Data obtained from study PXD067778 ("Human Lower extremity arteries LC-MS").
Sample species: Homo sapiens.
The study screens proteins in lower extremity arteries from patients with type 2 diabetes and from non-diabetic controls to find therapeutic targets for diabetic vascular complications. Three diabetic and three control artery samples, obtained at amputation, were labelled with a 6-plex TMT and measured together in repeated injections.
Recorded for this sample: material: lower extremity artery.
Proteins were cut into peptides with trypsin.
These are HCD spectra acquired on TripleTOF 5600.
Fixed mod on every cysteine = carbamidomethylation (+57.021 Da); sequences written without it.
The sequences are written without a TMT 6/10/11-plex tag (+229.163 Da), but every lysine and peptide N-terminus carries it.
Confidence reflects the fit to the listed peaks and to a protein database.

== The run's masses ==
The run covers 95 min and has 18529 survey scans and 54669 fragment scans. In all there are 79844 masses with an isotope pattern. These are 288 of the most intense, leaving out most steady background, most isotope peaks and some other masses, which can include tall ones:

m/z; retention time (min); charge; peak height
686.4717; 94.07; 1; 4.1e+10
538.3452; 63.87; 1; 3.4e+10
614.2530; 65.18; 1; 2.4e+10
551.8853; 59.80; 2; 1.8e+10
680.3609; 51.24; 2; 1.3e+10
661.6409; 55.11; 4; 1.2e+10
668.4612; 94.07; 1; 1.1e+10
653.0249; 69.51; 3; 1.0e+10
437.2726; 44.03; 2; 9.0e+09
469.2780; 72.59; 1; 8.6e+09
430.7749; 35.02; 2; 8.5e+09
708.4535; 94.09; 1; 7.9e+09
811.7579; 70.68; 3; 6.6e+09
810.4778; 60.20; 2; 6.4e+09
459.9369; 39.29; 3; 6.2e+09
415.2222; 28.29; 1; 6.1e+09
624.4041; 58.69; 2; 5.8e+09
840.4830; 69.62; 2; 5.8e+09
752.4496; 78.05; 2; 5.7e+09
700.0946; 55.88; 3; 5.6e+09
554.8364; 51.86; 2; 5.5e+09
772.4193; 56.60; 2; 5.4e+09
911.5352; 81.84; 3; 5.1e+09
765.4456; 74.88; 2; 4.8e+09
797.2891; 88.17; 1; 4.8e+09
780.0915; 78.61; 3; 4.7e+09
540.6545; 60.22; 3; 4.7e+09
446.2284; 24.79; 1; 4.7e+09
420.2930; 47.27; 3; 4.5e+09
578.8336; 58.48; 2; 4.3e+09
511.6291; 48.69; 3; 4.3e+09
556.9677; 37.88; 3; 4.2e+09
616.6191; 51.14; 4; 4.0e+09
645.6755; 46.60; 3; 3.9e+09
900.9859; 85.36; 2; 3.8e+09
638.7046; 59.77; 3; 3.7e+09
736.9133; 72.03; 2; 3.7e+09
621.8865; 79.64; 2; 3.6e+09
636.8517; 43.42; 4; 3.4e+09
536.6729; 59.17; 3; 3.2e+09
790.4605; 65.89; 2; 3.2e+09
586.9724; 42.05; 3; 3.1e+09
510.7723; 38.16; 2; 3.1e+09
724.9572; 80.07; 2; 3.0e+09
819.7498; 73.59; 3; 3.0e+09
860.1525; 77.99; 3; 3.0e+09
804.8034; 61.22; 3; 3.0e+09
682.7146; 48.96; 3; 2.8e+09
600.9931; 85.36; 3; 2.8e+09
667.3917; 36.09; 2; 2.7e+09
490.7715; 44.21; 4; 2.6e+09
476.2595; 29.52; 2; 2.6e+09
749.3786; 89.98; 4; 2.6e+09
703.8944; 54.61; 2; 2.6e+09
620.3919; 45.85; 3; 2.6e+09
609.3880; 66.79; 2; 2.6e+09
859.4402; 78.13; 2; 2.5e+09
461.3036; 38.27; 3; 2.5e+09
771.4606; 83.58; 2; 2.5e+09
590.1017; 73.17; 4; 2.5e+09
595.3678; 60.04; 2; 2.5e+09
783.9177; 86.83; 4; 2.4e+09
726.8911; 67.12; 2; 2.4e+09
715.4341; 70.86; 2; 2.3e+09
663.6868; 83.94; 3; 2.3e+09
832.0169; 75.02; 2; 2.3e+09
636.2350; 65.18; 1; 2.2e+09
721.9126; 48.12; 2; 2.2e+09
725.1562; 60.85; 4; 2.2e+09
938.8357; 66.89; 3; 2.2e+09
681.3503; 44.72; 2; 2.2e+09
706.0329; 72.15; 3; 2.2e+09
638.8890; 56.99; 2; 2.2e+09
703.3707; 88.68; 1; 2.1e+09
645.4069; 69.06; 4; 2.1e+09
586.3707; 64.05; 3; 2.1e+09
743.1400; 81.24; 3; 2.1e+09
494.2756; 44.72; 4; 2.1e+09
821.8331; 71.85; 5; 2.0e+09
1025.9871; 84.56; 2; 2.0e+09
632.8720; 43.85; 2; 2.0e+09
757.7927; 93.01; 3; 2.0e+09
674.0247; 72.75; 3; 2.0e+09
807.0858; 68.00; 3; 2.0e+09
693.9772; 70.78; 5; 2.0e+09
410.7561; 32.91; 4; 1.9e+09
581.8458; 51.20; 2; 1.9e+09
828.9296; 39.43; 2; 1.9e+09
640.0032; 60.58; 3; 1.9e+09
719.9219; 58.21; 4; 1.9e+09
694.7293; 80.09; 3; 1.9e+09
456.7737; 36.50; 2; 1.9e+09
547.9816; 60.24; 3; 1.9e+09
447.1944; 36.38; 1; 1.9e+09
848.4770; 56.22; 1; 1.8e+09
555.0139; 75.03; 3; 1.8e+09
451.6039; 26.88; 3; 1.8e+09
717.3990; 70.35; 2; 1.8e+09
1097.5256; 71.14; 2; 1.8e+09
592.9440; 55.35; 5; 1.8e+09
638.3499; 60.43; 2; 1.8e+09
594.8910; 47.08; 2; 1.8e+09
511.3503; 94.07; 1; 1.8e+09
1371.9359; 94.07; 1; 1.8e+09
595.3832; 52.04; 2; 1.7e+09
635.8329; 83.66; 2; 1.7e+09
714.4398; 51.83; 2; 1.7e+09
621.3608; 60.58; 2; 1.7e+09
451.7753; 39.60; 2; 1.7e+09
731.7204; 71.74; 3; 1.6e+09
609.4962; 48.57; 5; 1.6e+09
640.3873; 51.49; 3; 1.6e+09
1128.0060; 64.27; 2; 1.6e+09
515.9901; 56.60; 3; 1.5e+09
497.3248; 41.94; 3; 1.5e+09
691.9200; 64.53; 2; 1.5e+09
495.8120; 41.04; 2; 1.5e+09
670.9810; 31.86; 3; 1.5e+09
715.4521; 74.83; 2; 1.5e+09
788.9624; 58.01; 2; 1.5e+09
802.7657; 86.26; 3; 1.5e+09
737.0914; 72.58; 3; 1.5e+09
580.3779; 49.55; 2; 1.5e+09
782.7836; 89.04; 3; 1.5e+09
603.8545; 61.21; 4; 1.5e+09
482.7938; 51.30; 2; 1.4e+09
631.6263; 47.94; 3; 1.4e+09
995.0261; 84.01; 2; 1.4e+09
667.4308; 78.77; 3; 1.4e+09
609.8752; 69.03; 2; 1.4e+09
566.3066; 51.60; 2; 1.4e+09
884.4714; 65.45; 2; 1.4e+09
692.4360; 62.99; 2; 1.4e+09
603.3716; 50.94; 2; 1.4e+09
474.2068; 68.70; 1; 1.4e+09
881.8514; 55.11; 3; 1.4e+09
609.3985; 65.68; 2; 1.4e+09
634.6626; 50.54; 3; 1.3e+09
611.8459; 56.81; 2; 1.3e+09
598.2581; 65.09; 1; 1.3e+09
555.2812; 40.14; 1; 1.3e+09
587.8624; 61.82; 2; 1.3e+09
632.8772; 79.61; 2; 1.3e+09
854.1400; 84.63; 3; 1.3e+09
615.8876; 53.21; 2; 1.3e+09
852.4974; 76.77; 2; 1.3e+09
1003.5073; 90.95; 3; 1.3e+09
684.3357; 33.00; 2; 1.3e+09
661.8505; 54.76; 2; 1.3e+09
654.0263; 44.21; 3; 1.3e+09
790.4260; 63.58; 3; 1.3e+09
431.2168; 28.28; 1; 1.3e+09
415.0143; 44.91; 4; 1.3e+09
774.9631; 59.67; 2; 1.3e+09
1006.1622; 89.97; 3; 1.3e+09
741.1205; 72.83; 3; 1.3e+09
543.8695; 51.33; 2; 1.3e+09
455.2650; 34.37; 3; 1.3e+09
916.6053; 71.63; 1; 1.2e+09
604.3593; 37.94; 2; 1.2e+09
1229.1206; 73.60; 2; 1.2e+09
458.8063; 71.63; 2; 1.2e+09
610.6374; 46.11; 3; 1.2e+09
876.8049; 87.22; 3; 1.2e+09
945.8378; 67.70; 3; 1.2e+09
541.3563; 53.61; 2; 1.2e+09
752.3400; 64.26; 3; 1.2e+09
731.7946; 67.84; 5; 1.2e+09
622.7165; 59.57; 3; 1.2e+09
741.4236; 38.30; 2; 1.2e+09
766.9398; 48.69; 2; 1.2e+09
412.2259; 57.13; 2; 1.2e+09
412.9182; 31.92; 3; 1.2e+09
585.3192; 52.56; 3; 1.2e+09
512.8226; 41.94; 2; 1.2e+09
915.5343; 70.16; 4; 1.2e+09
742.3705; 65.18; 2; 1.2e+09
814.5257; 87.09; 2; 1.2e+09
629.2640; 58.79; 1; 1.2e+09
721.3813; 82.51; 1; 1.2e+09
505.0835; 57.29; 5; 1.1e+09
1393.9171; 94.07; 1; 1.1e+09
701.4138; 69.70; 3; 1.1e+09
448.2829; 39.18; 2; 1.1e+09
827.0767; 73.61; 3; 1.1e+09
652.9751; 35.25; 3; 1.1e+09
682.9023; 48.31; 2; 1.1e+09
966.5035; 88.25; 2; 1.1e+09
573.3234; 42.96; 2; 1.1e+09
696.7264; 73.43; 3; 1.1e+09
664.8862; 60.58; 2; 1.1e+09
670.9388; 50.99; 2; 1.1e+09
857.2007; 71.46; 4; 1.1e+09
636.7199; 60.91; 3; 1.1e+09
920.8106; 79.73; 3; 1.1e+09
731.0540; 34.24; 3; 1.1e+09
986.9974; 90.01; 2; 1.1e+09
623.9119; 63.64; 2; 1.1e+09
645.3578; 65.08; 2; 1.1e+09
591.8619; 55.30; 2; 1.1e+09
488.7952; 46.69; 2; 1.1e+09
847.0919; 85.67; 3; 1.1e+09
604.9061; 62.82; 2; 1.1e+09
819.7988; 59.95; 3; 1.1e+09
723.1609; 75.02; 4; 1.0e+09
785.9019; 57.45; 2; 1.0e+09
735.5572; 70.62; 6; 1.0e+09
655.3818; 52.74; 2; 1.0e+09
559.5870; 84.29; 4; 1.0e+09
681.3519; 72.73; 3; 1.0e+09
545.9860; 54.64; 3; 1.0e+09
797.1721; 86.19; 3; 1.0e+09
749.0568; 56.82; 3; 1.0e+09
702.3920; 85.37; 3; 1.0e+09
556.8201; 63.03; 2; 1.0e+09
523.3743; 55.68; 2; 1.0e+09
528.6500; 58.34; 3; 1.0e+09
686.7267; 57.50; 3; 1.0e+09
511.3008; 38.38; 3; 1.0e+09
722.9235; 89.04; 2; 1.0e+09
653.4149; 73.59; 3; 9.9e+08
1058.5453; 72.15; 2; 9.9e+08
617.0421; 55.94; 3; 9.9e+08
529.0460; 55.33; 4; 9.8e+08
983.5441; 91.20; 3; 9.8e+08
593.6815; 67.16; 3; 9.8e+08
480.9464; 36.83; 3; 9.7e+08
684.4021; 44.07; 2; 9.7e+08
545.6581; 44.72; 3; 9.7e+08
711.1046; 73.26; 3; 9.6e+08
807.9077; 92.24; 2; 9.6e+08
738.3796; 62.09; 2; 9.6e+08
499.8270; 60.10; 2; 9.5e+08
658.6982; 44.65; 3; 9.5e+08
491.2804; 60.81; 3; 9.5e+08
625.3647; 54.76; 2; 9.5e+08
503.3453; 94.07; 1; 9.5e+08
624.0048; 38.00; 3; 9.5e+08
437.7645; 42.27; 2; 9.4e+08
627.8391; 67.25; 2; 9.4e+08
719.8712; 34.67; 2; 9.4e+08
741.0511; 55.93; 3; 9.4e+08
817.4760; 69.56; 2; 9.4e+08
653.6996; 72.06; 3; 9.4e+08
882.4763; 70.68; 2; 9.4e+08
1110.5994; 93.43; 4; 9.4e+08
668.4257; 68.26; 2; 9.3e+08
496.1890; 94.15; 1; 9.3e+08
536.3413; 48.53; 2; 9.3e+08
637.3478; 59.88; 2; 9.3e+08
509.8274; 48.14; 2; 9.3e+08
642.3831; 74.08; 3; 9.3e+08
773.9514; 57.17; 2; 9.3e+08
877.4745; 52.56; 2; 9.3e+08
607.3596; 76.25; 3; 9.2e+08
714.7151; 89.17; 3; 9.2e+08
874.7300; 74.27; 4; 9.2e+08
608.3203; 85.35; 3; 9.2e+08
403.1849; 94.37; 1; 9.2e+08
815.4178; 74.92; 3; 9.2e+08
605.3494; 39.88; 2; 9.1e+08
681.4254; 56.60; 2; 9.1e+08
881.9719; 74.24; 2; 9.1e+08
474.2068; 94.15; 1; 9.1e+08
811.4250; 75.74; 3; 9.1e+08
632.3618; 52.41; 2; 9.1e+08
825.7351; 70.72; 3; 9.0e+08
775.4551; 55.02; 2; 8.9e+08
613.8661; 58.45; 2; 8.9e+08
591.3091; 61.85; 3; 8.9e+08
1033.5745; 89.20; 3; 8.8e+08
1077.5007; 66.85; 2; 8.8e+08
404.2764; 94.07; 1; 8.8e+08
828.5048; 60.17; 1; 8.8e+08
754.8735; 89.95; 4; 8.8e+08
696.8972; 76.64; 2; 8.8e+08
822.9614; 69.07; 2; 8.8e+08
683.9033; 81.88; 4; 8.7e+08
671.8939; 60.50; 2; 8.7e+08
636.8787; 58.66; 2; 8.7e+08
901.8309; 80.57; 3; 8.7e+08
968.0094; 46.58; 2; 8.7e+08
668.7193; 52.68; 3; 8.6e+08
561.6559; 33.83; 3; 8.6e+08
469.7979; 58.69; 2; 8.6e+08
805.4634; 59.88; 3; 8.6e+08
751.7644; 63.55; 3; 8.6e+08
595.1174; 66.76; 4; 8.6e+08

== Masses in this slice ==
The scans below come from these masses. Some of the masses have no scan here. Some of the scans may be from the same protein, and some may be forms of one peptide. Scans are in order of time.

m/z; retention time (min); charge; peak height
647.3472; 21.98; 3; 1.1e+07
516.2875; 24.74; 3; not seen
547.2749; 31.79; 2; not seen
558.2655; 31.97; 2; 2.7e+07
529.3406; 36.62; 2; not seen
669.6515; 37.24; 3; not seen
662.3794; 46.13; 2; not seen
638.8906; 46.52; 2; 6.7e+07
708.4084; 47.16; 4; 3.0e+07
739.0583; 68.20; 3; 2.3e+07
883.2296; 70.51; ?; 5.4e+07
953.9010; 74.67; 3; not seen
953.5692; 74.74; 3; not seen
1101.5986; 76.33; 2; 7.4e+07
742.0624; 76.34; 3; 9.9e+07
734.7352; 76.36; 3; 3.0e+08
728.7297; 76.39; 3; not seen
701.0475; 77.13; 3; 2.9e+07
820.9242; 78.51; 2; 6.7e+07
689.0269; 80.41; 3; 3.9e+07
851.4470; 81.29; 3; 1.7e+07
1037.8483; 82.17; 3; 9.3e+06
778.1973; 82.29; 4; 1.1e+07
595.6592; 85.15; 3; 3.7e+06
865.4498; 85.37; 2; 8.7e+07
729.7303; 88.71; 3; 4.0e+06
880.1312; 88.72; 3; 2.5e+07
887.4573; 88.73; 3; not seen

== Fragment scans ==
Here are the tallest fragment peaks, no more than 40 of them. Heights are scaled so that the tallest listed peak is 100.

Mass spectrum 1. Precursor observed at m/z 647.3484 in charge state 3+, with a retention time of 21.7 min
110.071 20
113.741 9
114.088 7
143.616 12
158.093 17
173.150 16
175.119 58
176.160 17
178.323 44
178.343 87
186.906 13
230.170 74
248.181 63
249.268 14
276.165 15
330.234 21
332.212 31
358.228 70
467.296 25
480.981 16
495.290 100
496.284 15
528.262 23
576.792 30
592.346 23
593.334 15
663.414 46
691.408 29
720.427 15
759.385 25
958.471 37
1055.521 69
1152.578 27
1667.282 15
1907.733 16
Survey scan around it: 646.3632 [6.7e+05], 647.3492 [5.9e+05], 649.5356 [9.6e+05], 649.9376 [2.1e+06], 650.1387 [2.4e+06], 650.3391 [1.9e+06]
Sequence: QHPVPPPAQNQN(deam)QVR
Confidence: tentative, 40%
Next best: QHPVPPPAQN(deam)QNQVR [speculative, 30%]; QHPVPPPAQNQNQ(deam)VR [speculative, 15%]; QHPVPPPAQNQ(deam)NQVR [speculative, 5%]
Assignments (top candidate): immonium H 110.071; y1-NH3 158.093; y1 175.119; cleaved tag 230.170; a1 330.234; b1 358.228; a2 467.296; b2 495.290; y9^2+ 528.262; y10^2+ 576.792; b3 592.346; a4 663.414; b4 691.408; y6 759.385; y8 958.471; y9 1055.521; y10 1152.578

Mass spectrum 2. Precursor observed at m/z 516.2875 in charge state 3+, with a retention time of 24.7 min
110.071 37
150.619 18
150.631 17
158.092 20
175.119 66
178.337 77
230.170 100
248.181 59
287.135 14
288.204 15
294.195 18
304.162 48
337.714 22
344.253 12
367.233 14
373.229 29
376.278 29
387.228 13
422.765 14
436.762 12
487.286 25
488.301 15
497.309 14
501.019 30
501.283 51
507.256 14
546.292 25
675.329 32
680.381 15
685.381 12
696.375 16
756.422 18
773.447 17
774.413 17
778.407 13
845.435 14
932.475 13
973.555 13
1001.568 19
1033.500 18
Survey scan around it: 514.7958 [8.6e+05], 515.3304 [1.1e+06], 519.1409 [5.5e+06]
Sequence: RQTSAVELEER
Confidence: firm, 99%
Assignments: y1-NH3 158.092; y1 175.119; cleaved tag 230.170; y2-NH3 287.135; y2 304.162; b5^2+ 387.228; b6^2+ 436.762; b2-NH3 497.309; b7^2+ 501.283; y4 546.292; y5 675.329; b4-NH3 685.381; b5-NH3 756.422; b5 773.447; y6 774.413; y7 845.435; y8 932.475; b7 1001.568; y9 1033.500

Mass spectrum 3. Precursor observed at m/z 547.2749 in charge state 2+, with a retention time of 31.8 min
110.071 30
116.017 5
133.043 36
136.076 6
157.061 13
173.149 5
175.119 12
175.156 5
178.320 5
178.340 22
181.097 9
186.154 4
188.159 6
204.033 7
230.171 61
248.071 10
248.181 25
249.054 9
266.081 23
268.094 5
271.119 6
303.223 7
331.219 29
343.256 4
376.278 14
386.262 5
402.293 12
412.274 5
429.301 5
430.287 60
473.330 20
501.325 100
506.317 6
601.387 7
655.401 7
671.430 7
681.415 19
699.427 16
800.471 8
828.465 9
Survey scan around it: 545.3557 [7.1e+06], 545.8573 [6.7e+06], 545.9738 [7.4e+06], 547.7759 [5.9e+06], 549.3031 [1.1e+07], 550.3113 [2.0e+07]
Sequence: TVAPTECS
Confidence: firm, 98%
Assignments: immonium C(cam) 133.043; cleaved tag 230.171; y2-H2O 248.071; y2 266.081; a1 303.223; b1 331.219; a2 402.293; b2-H2O 412.274; b2 430.287; a3 473.330; b3 501.325; a5 671.430; b5-H2O 681.415; b5 699.427; a6 800.471; b6 828.465

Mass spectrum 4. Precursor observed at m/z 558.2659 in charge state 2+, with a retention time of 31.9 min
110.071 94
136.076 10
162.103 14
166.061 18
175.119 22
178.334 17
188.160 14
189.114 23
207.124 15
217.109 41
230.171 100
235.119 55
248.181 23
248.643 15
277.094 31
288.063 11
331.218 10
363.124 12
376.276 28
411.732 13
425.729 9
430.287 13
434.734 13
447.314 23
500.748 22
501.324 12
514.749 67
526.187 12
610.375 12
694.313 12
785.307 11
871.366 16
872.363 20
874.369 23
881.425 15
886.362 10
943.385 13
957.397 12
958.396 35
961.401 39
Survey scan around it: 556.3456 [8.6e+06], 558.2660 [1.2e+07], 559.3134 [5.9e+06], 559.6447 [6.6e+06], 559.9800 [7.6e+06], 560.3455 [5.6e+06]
Sequence: TVAPTECS, carrying a sodium ion in place of a proton (+21.982 Da) at an undetermined site
Confidence: speculative, 25%
Assignments: cleaved tag 230.171; b1 331.218; b2 430.287; b3 501.324; y7 785.307

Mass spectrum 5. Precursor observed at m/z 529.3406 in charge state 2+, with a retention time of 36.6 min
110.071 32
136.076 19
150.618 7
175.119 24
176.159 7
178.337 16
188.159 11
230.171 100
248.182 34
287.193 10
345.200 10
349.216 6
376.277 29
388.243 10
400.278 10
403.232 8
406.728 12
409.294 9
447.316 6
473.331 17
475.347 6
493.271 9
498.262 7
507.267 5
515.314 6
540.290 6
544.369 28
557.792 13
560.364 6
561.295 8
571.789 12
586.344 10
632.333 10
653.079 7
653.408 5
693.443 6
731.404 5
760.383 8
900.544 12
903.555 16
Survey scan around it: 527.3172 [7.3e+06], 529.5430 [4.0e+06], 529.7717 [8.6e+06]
Sequence: AVGGPAK
Confidence: tentative, 50%
Assignments: cleaved tag 230.171; y1 376.277; b2 400.278; y2 447.316; y3 544.369

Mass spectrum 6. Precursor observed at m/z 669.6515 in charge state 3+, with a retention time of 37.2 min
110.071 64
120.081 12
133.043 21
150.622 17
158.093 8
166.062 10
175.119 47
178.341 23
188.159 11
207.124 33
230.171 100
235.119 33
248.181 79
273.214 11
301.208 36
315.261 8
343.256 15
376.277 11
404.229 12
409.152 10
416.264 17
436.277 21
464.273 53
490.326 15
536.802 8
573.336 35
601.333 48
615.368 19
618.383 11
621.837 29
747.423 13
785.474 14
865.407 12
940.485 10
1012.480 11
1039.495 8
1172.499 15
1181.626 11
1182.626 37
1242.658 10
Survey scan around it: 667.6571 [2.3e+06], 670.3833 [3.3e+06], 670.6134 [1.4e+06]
Sequence: AYHPHCFTCVVCAR
Confidence: firm, 99%
Assignments: immonium H 110.071; immonium F 120.081; immonium C(cam) 133.043; y1-NH3 158.093; y1 175.119; cleaved tag 230.171; a1 273.214; b1 301.208; a2 436.277; b2 464.273; a3 573.336; b3 601.333; y7 865.407; y8 1012.480; y9 1172.499

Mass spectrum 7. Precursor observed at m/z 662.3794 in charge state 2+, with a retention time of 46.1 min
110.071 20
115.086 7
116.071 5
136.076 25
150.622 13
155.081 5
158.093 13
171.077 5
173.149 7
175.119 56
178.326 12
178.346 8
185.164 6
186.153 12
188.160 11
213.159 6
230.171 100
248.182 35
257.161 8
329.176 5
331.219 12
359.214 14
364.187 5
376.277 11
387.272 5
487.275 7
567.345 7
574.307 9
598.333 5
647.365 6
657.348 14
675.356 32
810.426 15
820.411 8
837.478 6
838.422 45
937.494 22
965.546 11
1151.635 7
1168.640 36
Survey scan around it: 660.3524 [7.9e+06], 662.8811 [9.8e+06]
Sequence: EQSTYVLVR
Confidence: firm, 99%
Assignments: immonium Y 136.076; y1-NH3 158.093; y1 175.119; internal VL-CO 185.164; internal VL 213.159; cleaved tag 230.171; y2-NH3 257.161; a1 331.219; b1 359.214; internal TYV 364.187; y3 387.272; b2 487.275; b3 574.307; b4-H2O 657.348; b4 675.356; a5 810.426; b5-H2O 820.411; y7 837.478; b5 838.422; b6 937.494; y8 965.546

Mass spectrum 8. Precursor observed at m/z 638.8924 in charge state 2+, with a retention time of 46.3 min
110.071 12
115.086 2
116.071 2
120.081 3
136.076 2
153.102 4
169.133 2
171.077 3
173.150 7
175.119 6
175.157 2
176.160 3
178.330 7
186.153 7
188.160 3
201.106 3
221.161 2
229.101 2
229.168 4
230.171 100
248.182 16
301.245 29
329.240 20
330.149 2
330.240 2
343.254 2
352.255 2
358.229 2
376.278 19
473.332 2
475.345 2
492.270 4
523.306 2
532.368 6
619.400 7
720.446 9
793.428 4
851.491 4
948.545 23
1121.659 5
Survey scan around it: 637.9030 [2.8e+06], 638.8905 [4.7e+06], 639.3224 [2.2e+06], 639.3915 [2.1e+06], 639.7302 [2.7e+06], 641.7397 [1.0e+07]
Sequence: VPMTSGVK
Confidence: firm, 99%
Assignments: cleaved tag 230.171; a1 301.245; b1 329.240; internal PMT 330.149; y1 376.278; y2 475.345; y3 532.368; y4 619.400; y5 720.446; y6 851.491; y7 948.545

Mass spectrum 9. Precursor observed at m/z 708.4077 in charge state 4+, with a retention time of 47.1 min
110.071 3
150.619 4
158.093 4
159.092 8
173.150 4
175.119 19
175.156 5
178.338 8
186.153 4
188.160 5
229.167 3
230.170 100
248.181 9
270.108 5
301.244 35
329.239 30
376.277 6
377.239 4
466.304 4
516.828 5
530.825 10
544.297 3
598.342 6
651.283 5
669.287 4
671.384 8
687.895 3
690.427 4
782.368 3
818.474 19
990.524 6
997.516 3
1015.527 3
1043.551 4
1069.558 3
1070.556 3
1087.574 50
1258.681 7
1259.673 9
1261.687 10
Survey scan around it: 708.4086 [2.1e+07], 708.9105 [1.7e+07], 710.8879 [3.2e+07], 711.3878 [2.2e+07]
Sequence: KVGTSEWQTVNNKPIQGTR
Confidence: good, 90%
Assignments: y1-NH3 158.093; immonium W 159.092; y1 175.119; cleaved tag 230.170; b5^2+ 466.304; b6^2+ 530.825; y6 671.384; b8^2+ 687.895

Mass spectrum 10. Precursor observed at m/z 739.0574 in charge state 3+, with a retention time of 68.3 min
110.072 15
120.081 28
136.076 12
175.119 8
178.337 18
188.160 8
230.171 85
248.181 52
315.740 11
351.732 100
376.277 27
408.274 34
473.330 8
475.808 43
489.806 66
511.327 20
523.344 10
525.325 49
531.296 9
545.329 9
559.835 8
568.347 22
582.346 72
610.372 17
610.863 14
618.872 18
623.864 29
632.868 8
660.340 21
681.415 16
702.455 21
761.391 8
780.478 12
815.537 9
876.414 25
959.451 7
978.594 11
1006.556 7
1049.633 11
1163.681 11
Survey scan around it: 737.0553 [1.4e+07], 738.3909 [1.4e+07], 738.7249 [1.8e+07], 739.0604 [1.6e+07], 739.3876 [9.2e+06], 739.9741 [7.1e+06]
Sequence: not identified
A peptide near this m/z would explain some peaks: ETAETDTTEQVVASFK [z=3] - y1 376.277; y2 523.344; b3 531.296; y3 610.372; b4 660.340; y4 681.415; b5 761.391; y5 780.478; b6 876.414

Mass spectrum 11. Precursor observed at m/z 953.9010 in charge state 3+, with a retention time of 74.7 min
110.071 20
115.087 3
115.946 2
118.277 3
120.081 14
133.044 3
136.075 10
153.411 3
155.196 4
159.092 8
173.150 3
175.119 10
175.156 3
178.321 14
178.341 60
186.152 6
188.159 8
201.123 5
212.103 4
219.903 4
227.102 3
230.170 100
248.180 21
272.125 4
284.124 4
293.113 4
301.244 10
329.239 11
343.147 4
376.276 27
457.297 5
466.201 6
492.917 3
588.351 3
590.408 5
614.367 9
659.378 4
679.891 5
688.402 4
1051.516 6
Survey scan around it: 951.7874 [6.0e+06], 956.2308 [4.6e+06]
Sequence: VAGMAKPNMIISVNGDVITIK as its M+1 isotope
Confidence: good, 85%
Next best: VAGMAKPNMIISVN(deam)GDVITIK [speculative, 5%]
Assignments (top candidate): cleaved tag 230.170; a1 301.244; b1 329.239; y1 376.276; b3 457.297; y3 590.408; b8^2+ 614.367; b5 659.378; b9^2+ 679.891

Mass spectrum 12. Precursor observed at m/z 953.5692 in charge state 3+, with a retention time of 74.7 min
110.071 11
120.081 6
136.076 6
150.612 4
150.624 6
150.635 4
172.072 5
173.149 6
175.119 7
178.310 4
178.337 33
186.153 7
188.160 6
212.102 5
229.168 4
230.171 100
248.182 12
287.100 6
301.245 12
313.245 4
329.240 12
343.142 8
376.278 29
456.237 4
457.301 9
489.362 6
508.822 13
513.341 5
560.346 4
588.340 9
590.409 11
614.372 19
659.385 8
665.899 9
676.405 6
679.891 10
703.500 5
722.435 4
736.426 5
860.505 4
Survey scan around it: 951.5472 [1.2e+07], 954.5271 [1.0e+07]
Sequence: VAGMAKPNMIISVNGDVITIK
Confidence: firm, 99%
Assignments: cleaved tag 230.171; internal NGD 287.100; a1 301.245; b1 329.240; internal PNM 343.142; y1 376.278; b3 457.301; y2 489.362; b6^2+ 508.822; a4 560.346; b4 588.340; y3 590.409; b8^2+ 614.372; b5 659.385; b9^2+ 679.891; y4 703.500; b10^2+ 736.426

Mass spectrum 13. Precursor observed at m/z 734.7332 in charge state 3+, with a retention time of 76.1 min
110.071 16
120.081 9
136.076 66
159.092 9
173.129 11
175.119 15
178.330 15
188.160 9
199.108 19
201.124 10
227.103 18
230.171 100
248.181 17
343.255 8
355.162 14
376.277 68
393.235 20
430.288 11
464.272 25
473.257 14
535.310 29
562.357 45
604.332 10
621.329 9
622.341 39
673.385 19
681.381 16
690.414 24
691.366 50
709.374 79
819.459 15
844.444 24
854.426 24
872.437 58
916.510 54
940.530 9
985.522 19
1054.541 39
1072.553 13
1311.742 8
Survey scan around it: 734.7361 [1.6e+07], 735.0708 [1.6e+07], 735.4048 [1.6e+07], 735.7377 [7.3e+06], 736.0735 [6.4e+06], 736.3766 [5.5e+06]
Sequence: YAASSYLSLTPEQWK
Confidence: firm, 99%
Assignments: immonium Y 136.076; immonium W 159.092; internal LS-CO 173.129; internal TP 199.108; internal LS 201.124; internal PE 227.103; cleaved tag 230.171; internal PEQ 355.162; y1 376.277; b1 393.235; b2 464.272; b3 535.310; y2 562.357; b4-H2O 604.332; b4 622.341; y3-NH3 673.385; a5 681.381; y3 690.414; b5-H2O 691.366; b5 709.374; y4 819.459; a6 844.444; b6-H2O 854.426; b6 872.437; y5 916.510; b7 985.522; b8-H2O 1054.541; b8 1072.553

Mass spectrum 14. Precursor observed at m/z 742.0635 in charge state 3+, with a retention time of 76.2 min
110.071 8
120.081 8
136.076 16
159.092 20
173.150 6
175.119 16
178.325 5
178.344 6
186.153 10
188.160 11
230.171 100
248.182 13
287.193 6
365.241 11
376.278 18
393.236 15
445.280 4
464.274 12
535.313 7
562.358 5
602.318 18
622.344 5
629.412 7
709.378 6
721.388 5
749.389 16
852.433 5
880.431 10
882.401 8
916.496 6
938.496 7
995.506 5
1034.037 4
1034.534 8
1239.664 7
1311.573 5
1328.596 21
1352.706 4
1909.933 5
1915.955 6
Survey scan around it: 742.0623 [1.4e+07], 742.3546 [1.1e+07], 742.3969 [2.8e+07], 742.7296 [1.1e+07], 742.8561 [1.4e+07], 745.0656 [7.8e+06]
Relative to scan 13, this peptide measures about 21.99 Da heavier. Shared peaks include scan 13's b1, b2, b3, b4, b5, y1 and y2. Moved by the same mass: that scan's y5 to 938.496.
Sequence: YAASSYLSLTPEQWK with a sodium ion in place of a proton (+21.982 Da); the site is not settled
Confidence: good, 90%
Assignments: immonium Y 136.076; immonium W 159.092; cleaved tag 230.171; a1 365.241; y1 376.278; b1 393.236; b2 464.274; b3 535.313; y2 562.358; b4 622.344; b5 709.378; y5 938.496; y8 1239.664

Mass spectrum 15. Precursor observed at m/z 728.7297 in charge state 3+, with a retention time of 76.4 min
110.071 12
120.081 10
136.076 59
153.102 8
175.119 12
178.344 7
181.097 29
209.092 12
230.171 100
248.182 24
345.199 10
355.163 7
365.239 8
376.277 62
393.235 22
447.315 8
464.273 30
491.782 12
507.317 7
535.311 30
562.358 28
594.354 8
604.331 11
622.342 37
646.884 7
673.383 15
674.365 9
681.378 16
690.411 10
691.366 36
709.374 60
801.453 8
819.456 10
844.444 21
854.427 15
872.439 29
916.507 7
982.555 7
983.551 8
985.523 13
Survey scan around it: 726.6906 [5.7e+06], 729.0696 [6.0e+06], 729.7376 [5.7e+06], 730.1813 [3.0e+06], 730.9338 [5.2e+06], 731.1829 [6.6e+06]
Sequence: YAASSYLSLT(-h2o)PEQWK
Confidence: tentative, 45%
Next best: YAASSYLS(-h2o)LTPEQWK [tentative, 40%]
Assignments (top candidate): immonium Y 136.076; internal T(-h2o)P-CO 153.102; internal T(-h2o)P 181.097; cleaved tag 230.171; internal PEQ 355.163; a1 365.239; y1 376.277; b1 393.235; b2 464.273; a3 507.317; b3 535.311; y2 562.358; b4-H2O 604.331; b4 622.342; a5 681.378; y3 690.411; b5-H2O 691.366; b5 709.374; y4-H2O 801.453; y4 819.456; a6 844.444; b6-H2O 854.427; b6 872.439; y5 916.507; b7 985.523

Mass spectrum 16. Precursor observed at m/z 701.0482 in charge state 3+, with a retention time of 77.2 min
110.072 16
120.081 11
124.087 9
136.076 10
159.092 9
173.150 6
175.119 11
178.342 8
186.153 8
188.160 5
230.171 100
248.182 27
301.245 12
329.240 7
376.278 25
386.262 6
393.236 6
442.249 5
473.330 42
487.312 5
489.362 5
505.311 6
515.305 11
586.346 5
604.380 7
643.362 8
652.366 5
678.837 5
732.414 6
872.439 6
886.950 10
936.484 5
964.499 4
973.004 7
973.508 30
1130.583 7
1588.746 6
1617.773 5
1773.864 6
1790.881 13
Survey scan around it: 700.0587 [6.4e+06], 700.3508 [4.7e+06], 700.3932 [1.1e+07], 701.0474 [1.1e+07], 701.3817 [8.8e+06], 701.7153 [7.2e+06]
Sequence: none found

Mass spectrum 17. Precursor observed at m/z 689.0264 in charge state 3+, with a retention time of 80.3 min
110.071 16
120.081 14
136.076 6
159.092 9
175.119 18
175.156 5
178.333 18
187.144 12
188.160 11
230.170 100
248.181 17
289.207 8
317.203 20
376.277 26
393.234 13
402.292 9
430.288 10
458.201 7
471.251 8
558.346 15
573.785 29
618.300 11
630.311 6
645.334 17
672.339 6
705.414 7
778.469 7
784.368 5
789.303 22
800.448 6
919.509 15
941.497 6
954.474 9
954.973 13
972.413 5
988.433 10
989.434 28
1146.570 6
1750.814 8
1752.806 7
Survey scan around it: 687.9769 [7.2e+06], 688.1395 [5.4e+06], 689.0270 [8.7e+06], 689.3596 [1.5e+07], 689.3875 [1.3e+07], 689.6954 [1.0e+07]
Sequence: unidentified

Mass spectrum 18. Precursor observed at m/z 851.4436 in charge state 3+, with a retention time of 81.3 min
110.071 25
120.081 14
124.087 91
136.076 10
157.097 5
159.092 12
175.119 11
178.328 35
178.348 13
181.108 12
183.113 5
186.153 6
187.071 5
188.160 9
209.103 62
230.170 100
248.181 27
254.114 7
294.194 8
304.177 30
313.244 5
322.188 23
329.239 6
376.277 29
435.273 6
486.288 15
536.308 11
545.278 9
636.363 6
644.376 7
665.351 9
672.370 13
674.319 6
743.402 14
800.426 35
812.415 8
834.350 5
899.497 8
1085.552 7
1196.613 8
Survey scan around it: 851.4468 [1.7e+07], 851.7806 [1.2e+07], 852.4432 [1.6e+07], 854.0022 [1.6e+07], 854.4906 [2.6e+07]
Sequence: AANWAGVGELSAPSSLFECK
Confidence: firm, 99%
Assignments: immonium F 120.081; immonium W 159.092; cleaved tag 230.170; y1 376.277; b3 486.288; y2 536.308; a4 644.376; y3 665.351; b4 672.370; b5 743.402; b6 800.426; y4 812.415; b7 899.497; b9 1085.552; y8 1196.613

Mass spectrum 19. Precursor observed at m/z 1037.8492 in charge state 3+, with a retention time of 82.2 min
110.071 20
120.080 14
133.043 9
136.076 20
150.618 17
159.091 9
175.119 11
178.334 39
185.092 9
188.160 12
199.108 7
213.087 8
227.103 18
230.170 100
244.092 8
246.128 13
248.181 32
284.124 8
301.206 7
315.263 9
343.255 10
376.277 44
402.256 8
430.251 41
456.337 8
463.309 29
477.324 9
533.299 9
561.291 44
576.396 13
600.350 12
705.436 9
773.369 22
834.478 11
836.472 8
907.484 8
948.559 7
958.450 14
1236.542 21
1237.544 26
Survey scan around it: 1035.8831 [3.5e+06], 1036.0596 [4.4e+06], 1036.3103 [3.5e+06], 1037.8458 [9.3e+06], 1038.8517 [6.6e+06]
Sequence: AEMPDGQYDPETGTGLLCIEELSK
Confidence: good, 90%
Assignments: immonium C(cam) 133.043; immonium Y 136.076; internal PD-CO 185.092; internal PE-CO 199.108; internal PD 213.087; internal PE 227.103; cleaved tag 230.170; b1 301.206; y1 376.277; a2 402.256; b2 430.251; y2 463.309; a3 533.299; b3 561.291; y3 576.396; y4 705.436; b5 773.369; y5 834.478; b7 958.450; b9 1236.542; b9 isotope 1237.544

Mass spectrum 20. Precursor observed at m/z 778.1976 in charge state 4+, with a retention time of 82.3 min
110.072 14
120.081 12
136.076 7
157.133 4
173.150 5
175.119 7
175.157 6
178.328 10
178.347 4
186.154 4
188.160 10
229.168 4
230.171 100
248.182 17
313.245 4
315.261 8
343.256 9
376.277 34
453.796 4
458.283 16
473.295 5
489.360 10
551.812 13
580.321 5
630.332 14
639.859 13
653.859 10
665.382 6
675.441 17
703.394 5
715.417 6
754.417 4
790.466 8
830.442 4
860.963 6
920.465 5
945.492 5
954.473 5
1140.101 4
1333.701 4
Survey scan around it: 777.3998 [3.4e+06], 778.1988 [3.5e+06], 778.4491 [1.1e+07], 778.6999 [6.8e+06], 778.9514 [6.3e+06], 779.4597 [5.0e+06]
Sequence: IDGDKDGFVTVDELKDWIK
Confidence: firm, 99%
Assignments: immonium F 120.081; cleaved tag 230.171; a1 315.261; b1 343.256; y1 376.277; b2 458.283; y2 489.360; b6^2+ 551.812; b7^2+ 580.321; b4 630.332; b8^2+ 653.859; y3 675.441; b9^2+ 703.394; internal DELK 715.417; y4 790.466; b12^2+ 860.963

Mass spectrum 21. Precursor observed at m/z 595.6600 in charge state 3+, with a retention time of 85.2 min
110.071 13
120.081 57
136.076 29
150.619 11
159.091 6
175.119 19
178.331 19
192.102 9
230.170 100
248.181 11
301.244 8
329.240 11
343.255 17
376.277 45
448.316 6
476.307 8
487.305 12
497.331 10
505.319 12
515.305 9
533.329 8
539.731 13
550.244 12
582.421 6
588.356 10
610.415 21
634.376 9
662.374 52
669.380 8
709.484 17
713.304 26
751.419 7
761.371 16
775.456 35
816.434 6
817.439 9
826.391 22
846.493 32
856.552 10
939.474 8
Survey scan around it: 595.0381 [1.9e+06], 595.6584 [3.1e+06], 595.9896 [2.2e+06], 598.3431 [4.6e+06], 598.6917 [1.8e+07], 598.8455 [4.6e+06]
Sequence: VFGELAILYNCTR
Confidence: firm, 99%
Assignments: immonium F 120.081; immonium Y 136.076; y1 175.119; cleaved tag 230.170; a1 301.244; b1 329.240; a2 448.316; b2 476.307; b3 533.329; y4 550.244; a4 634.376; b4 662.374; y5 713.304; b5 775.456; y6 826.391; b6 846.493; y7 939.474

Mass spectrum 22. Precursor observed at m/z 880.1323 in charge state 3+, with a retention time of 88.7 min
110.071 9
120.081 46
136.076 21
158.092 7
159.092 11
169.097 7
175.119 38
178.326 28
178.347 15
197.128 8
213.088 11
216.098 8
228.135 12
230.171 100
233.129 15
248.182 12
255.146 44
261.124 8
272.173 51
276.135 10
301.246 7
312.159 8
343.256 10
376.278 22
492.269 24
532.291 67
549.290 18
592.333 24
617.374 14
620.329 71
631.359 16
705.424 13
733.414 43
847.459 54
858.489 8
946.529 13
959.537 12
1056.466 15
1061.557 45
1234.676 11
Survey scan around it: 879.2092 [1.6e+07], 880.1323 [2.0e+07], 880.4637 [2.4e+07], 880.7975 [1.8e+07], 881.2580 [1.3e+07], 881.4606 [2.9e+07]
Sequence: FDGALNVDLTEFQTNLVPYPR
Confidence: firm, 99%
Assignments: immonium F 120.081; immonium Y 136.076; y1-NH3 158.092; y1 175.119; internal VP 197.128; internal TN 216.098; internal LN 228.135; cleaved tag 230.171; internal PY-CO 233.129; y2-NH3 255.146; internal PY 261.124; y2 272.173; internal FQ 276.135; b2 492.269; y4 532.291; b3 549.290; a4 592.333; b4 620.329; y5 631.359; b5 733.414; b6 847.459; y7 858.489; b7 946.529; y8 959.537; b8 1061.557; y10 1234.676

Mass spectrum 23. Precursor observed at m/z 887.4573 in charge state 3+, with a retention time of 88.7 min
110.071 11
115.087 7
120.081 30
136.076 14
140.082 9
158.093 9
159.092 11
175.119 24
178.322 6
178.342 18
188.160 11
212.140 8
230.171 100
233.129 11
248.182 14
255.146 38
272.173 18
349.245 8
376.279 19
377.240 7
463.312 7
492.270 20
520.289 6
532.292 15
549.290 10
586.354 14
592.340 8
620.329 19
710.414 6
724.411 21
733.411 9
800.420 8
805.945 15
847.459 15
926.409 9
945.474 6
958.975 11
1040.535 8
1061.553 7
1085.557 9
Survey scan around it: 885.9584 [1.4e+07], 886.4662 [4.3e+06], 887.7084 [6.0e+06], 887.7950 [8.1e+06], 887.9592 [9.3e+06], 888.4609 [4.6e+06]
Sequence: no peptide assigned

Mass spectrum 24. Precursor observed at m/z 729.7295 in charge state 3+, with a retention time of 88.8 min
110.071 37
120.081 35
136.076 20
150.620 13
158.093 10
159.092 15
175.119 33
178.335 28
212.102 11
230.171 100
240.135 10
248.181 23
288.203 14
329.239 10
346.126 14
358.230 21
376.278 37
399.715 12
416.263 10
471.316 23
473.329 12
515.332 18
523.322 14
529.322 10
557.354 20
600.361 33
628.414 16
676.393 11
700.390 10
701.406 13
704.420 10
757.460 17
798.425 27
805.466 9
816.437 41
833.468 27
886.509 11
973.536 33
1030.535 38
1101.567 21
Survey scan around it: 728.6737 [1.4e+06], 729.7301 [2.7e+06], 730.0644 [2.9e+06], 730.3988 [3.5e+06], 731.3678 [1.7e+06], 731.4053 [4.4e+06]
Sequence: QLEESVDALSEELVQLR
Confidence: firm, 99%
Assignments: y1-NH3 158.093; y1 175.119; cleaved tag 230.171; y2 288.203; internal EES 346.126; b1 358.230; y3 416.263; b2 471.316; y4 515.332; b3 600.361; y5 628.414; y6 757.460; b5-H2O 798.425; b5 816.437; y7 886.509; y8 973.536; b7 1030.535; b8 1101.567

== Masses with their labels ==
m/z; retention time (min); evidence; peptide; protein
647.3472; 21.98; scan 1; QHPVPPPAQNQN(deam)QVR (site uncertain); ZYX
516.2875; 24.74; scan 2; RQTSAVELEER; MYOM3
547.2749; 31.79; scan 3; TVAPTECS; Immunoglobulin lambda-1 light chain (P0DOX8) (or a close relative)
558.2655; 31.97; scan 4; TVAPTECS with a sodium ion in place of a proton (+21.982 Da); the site is not settled (only a guess); Immunoglobulin lambda-1 light chain (P0DOX8) (or a close relative), if the peptide is right
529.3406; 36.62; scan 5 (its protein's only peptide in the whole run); AVGGPAK (only a guess); MDC1, if the peptide is right (rests on one peptide)
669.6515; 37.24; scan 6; AYHPHCFTCVVCAR; ZYX
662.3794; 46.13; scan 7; EQSTYVLVR; MYOM3
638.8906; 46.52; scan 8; VPMTSGVK; ATP2A2
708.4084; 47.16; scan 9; KVGTSEWQTVNNKPIQGTR; MYOM3
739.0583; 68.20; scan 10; unlabelled; -
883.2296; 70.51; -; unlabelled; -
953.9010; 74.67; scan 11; VAGMAKPNMIISVNGDVITIK as its M+1 isotope; FABP4
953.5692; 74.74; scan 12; VAGMAKPNMIISVNGDVITIK; FABP4
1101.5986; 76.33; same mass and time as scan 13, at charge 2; YAASSYLSLTPEQWK; Immunoglobulin lambda-1 light chain (P0DOX8) (or a close relative)
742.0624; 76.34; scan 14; YAASSYLSLTPEQWK and a sodium ion in place of a proton (+21.982 Da), position not fixed by the fragments; Immunoglobulin lambda-1 light chain (P0DOX8) (or a close relative)
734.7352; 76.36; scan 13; YAASSYLSLTPEQWK; Immunoglobulin lambda-1 light chain (P0DOX8) (or a close relative)
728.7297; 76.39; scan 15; YAASSYLSLT(-h2o)PEQWK (site uncertain); Immunoglobulin lambda-1 light chain (P0DOX8) (or a close relative)
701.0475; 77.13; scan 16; unlabelled; -
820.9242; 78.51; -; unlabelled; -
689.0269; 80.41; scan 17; unlabelled; -
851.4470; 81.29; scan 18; AANWAGVGELSAPSSLFECK; MYOM3
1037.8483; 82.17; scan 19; AEMPDGQYDPETGTGLLCIEELSK; MYOM3
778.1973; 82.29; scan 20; IDGDKDGFVTVDELKDWIK; CALU
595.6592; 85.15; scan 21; VFGELAILYNCTR; PRKG1 (or a close relative)
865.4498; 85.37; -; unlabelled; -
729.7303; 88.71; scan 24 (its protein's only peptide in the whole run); QLEESVDALSEELVQLR; KIF5B (rests on one peptide)
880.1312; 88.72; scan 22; FDGALNVDLTEFQTNLVPYPR; TUBA1B (or a close relative)
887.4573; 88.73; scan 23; unlabelled; -

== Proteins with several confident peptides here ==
- Scans 1 and 6: 2 peptides of Zyxin (ZYX, Q15942). These scans cover residues 329-343 and 462-475 of its 572 residues.
- Scans 2, 7, 9, 18 and 19: 5 peptides of Myomesin-3 (MYOM3, Q5VTT5). These scans cover residues 87-97, 355-363, 639-657, 776-795 and 1158-1181 of its 1437 residues.
- Scans 3, 13, 14 and 15: 2 peptides of Immunoglobulin lambda-1 light chain (P0DOX8). These scans cover residues 176-190 and 209-216 of its 216 residues. Each could also come from a close relative. Scan 4 may belong here too.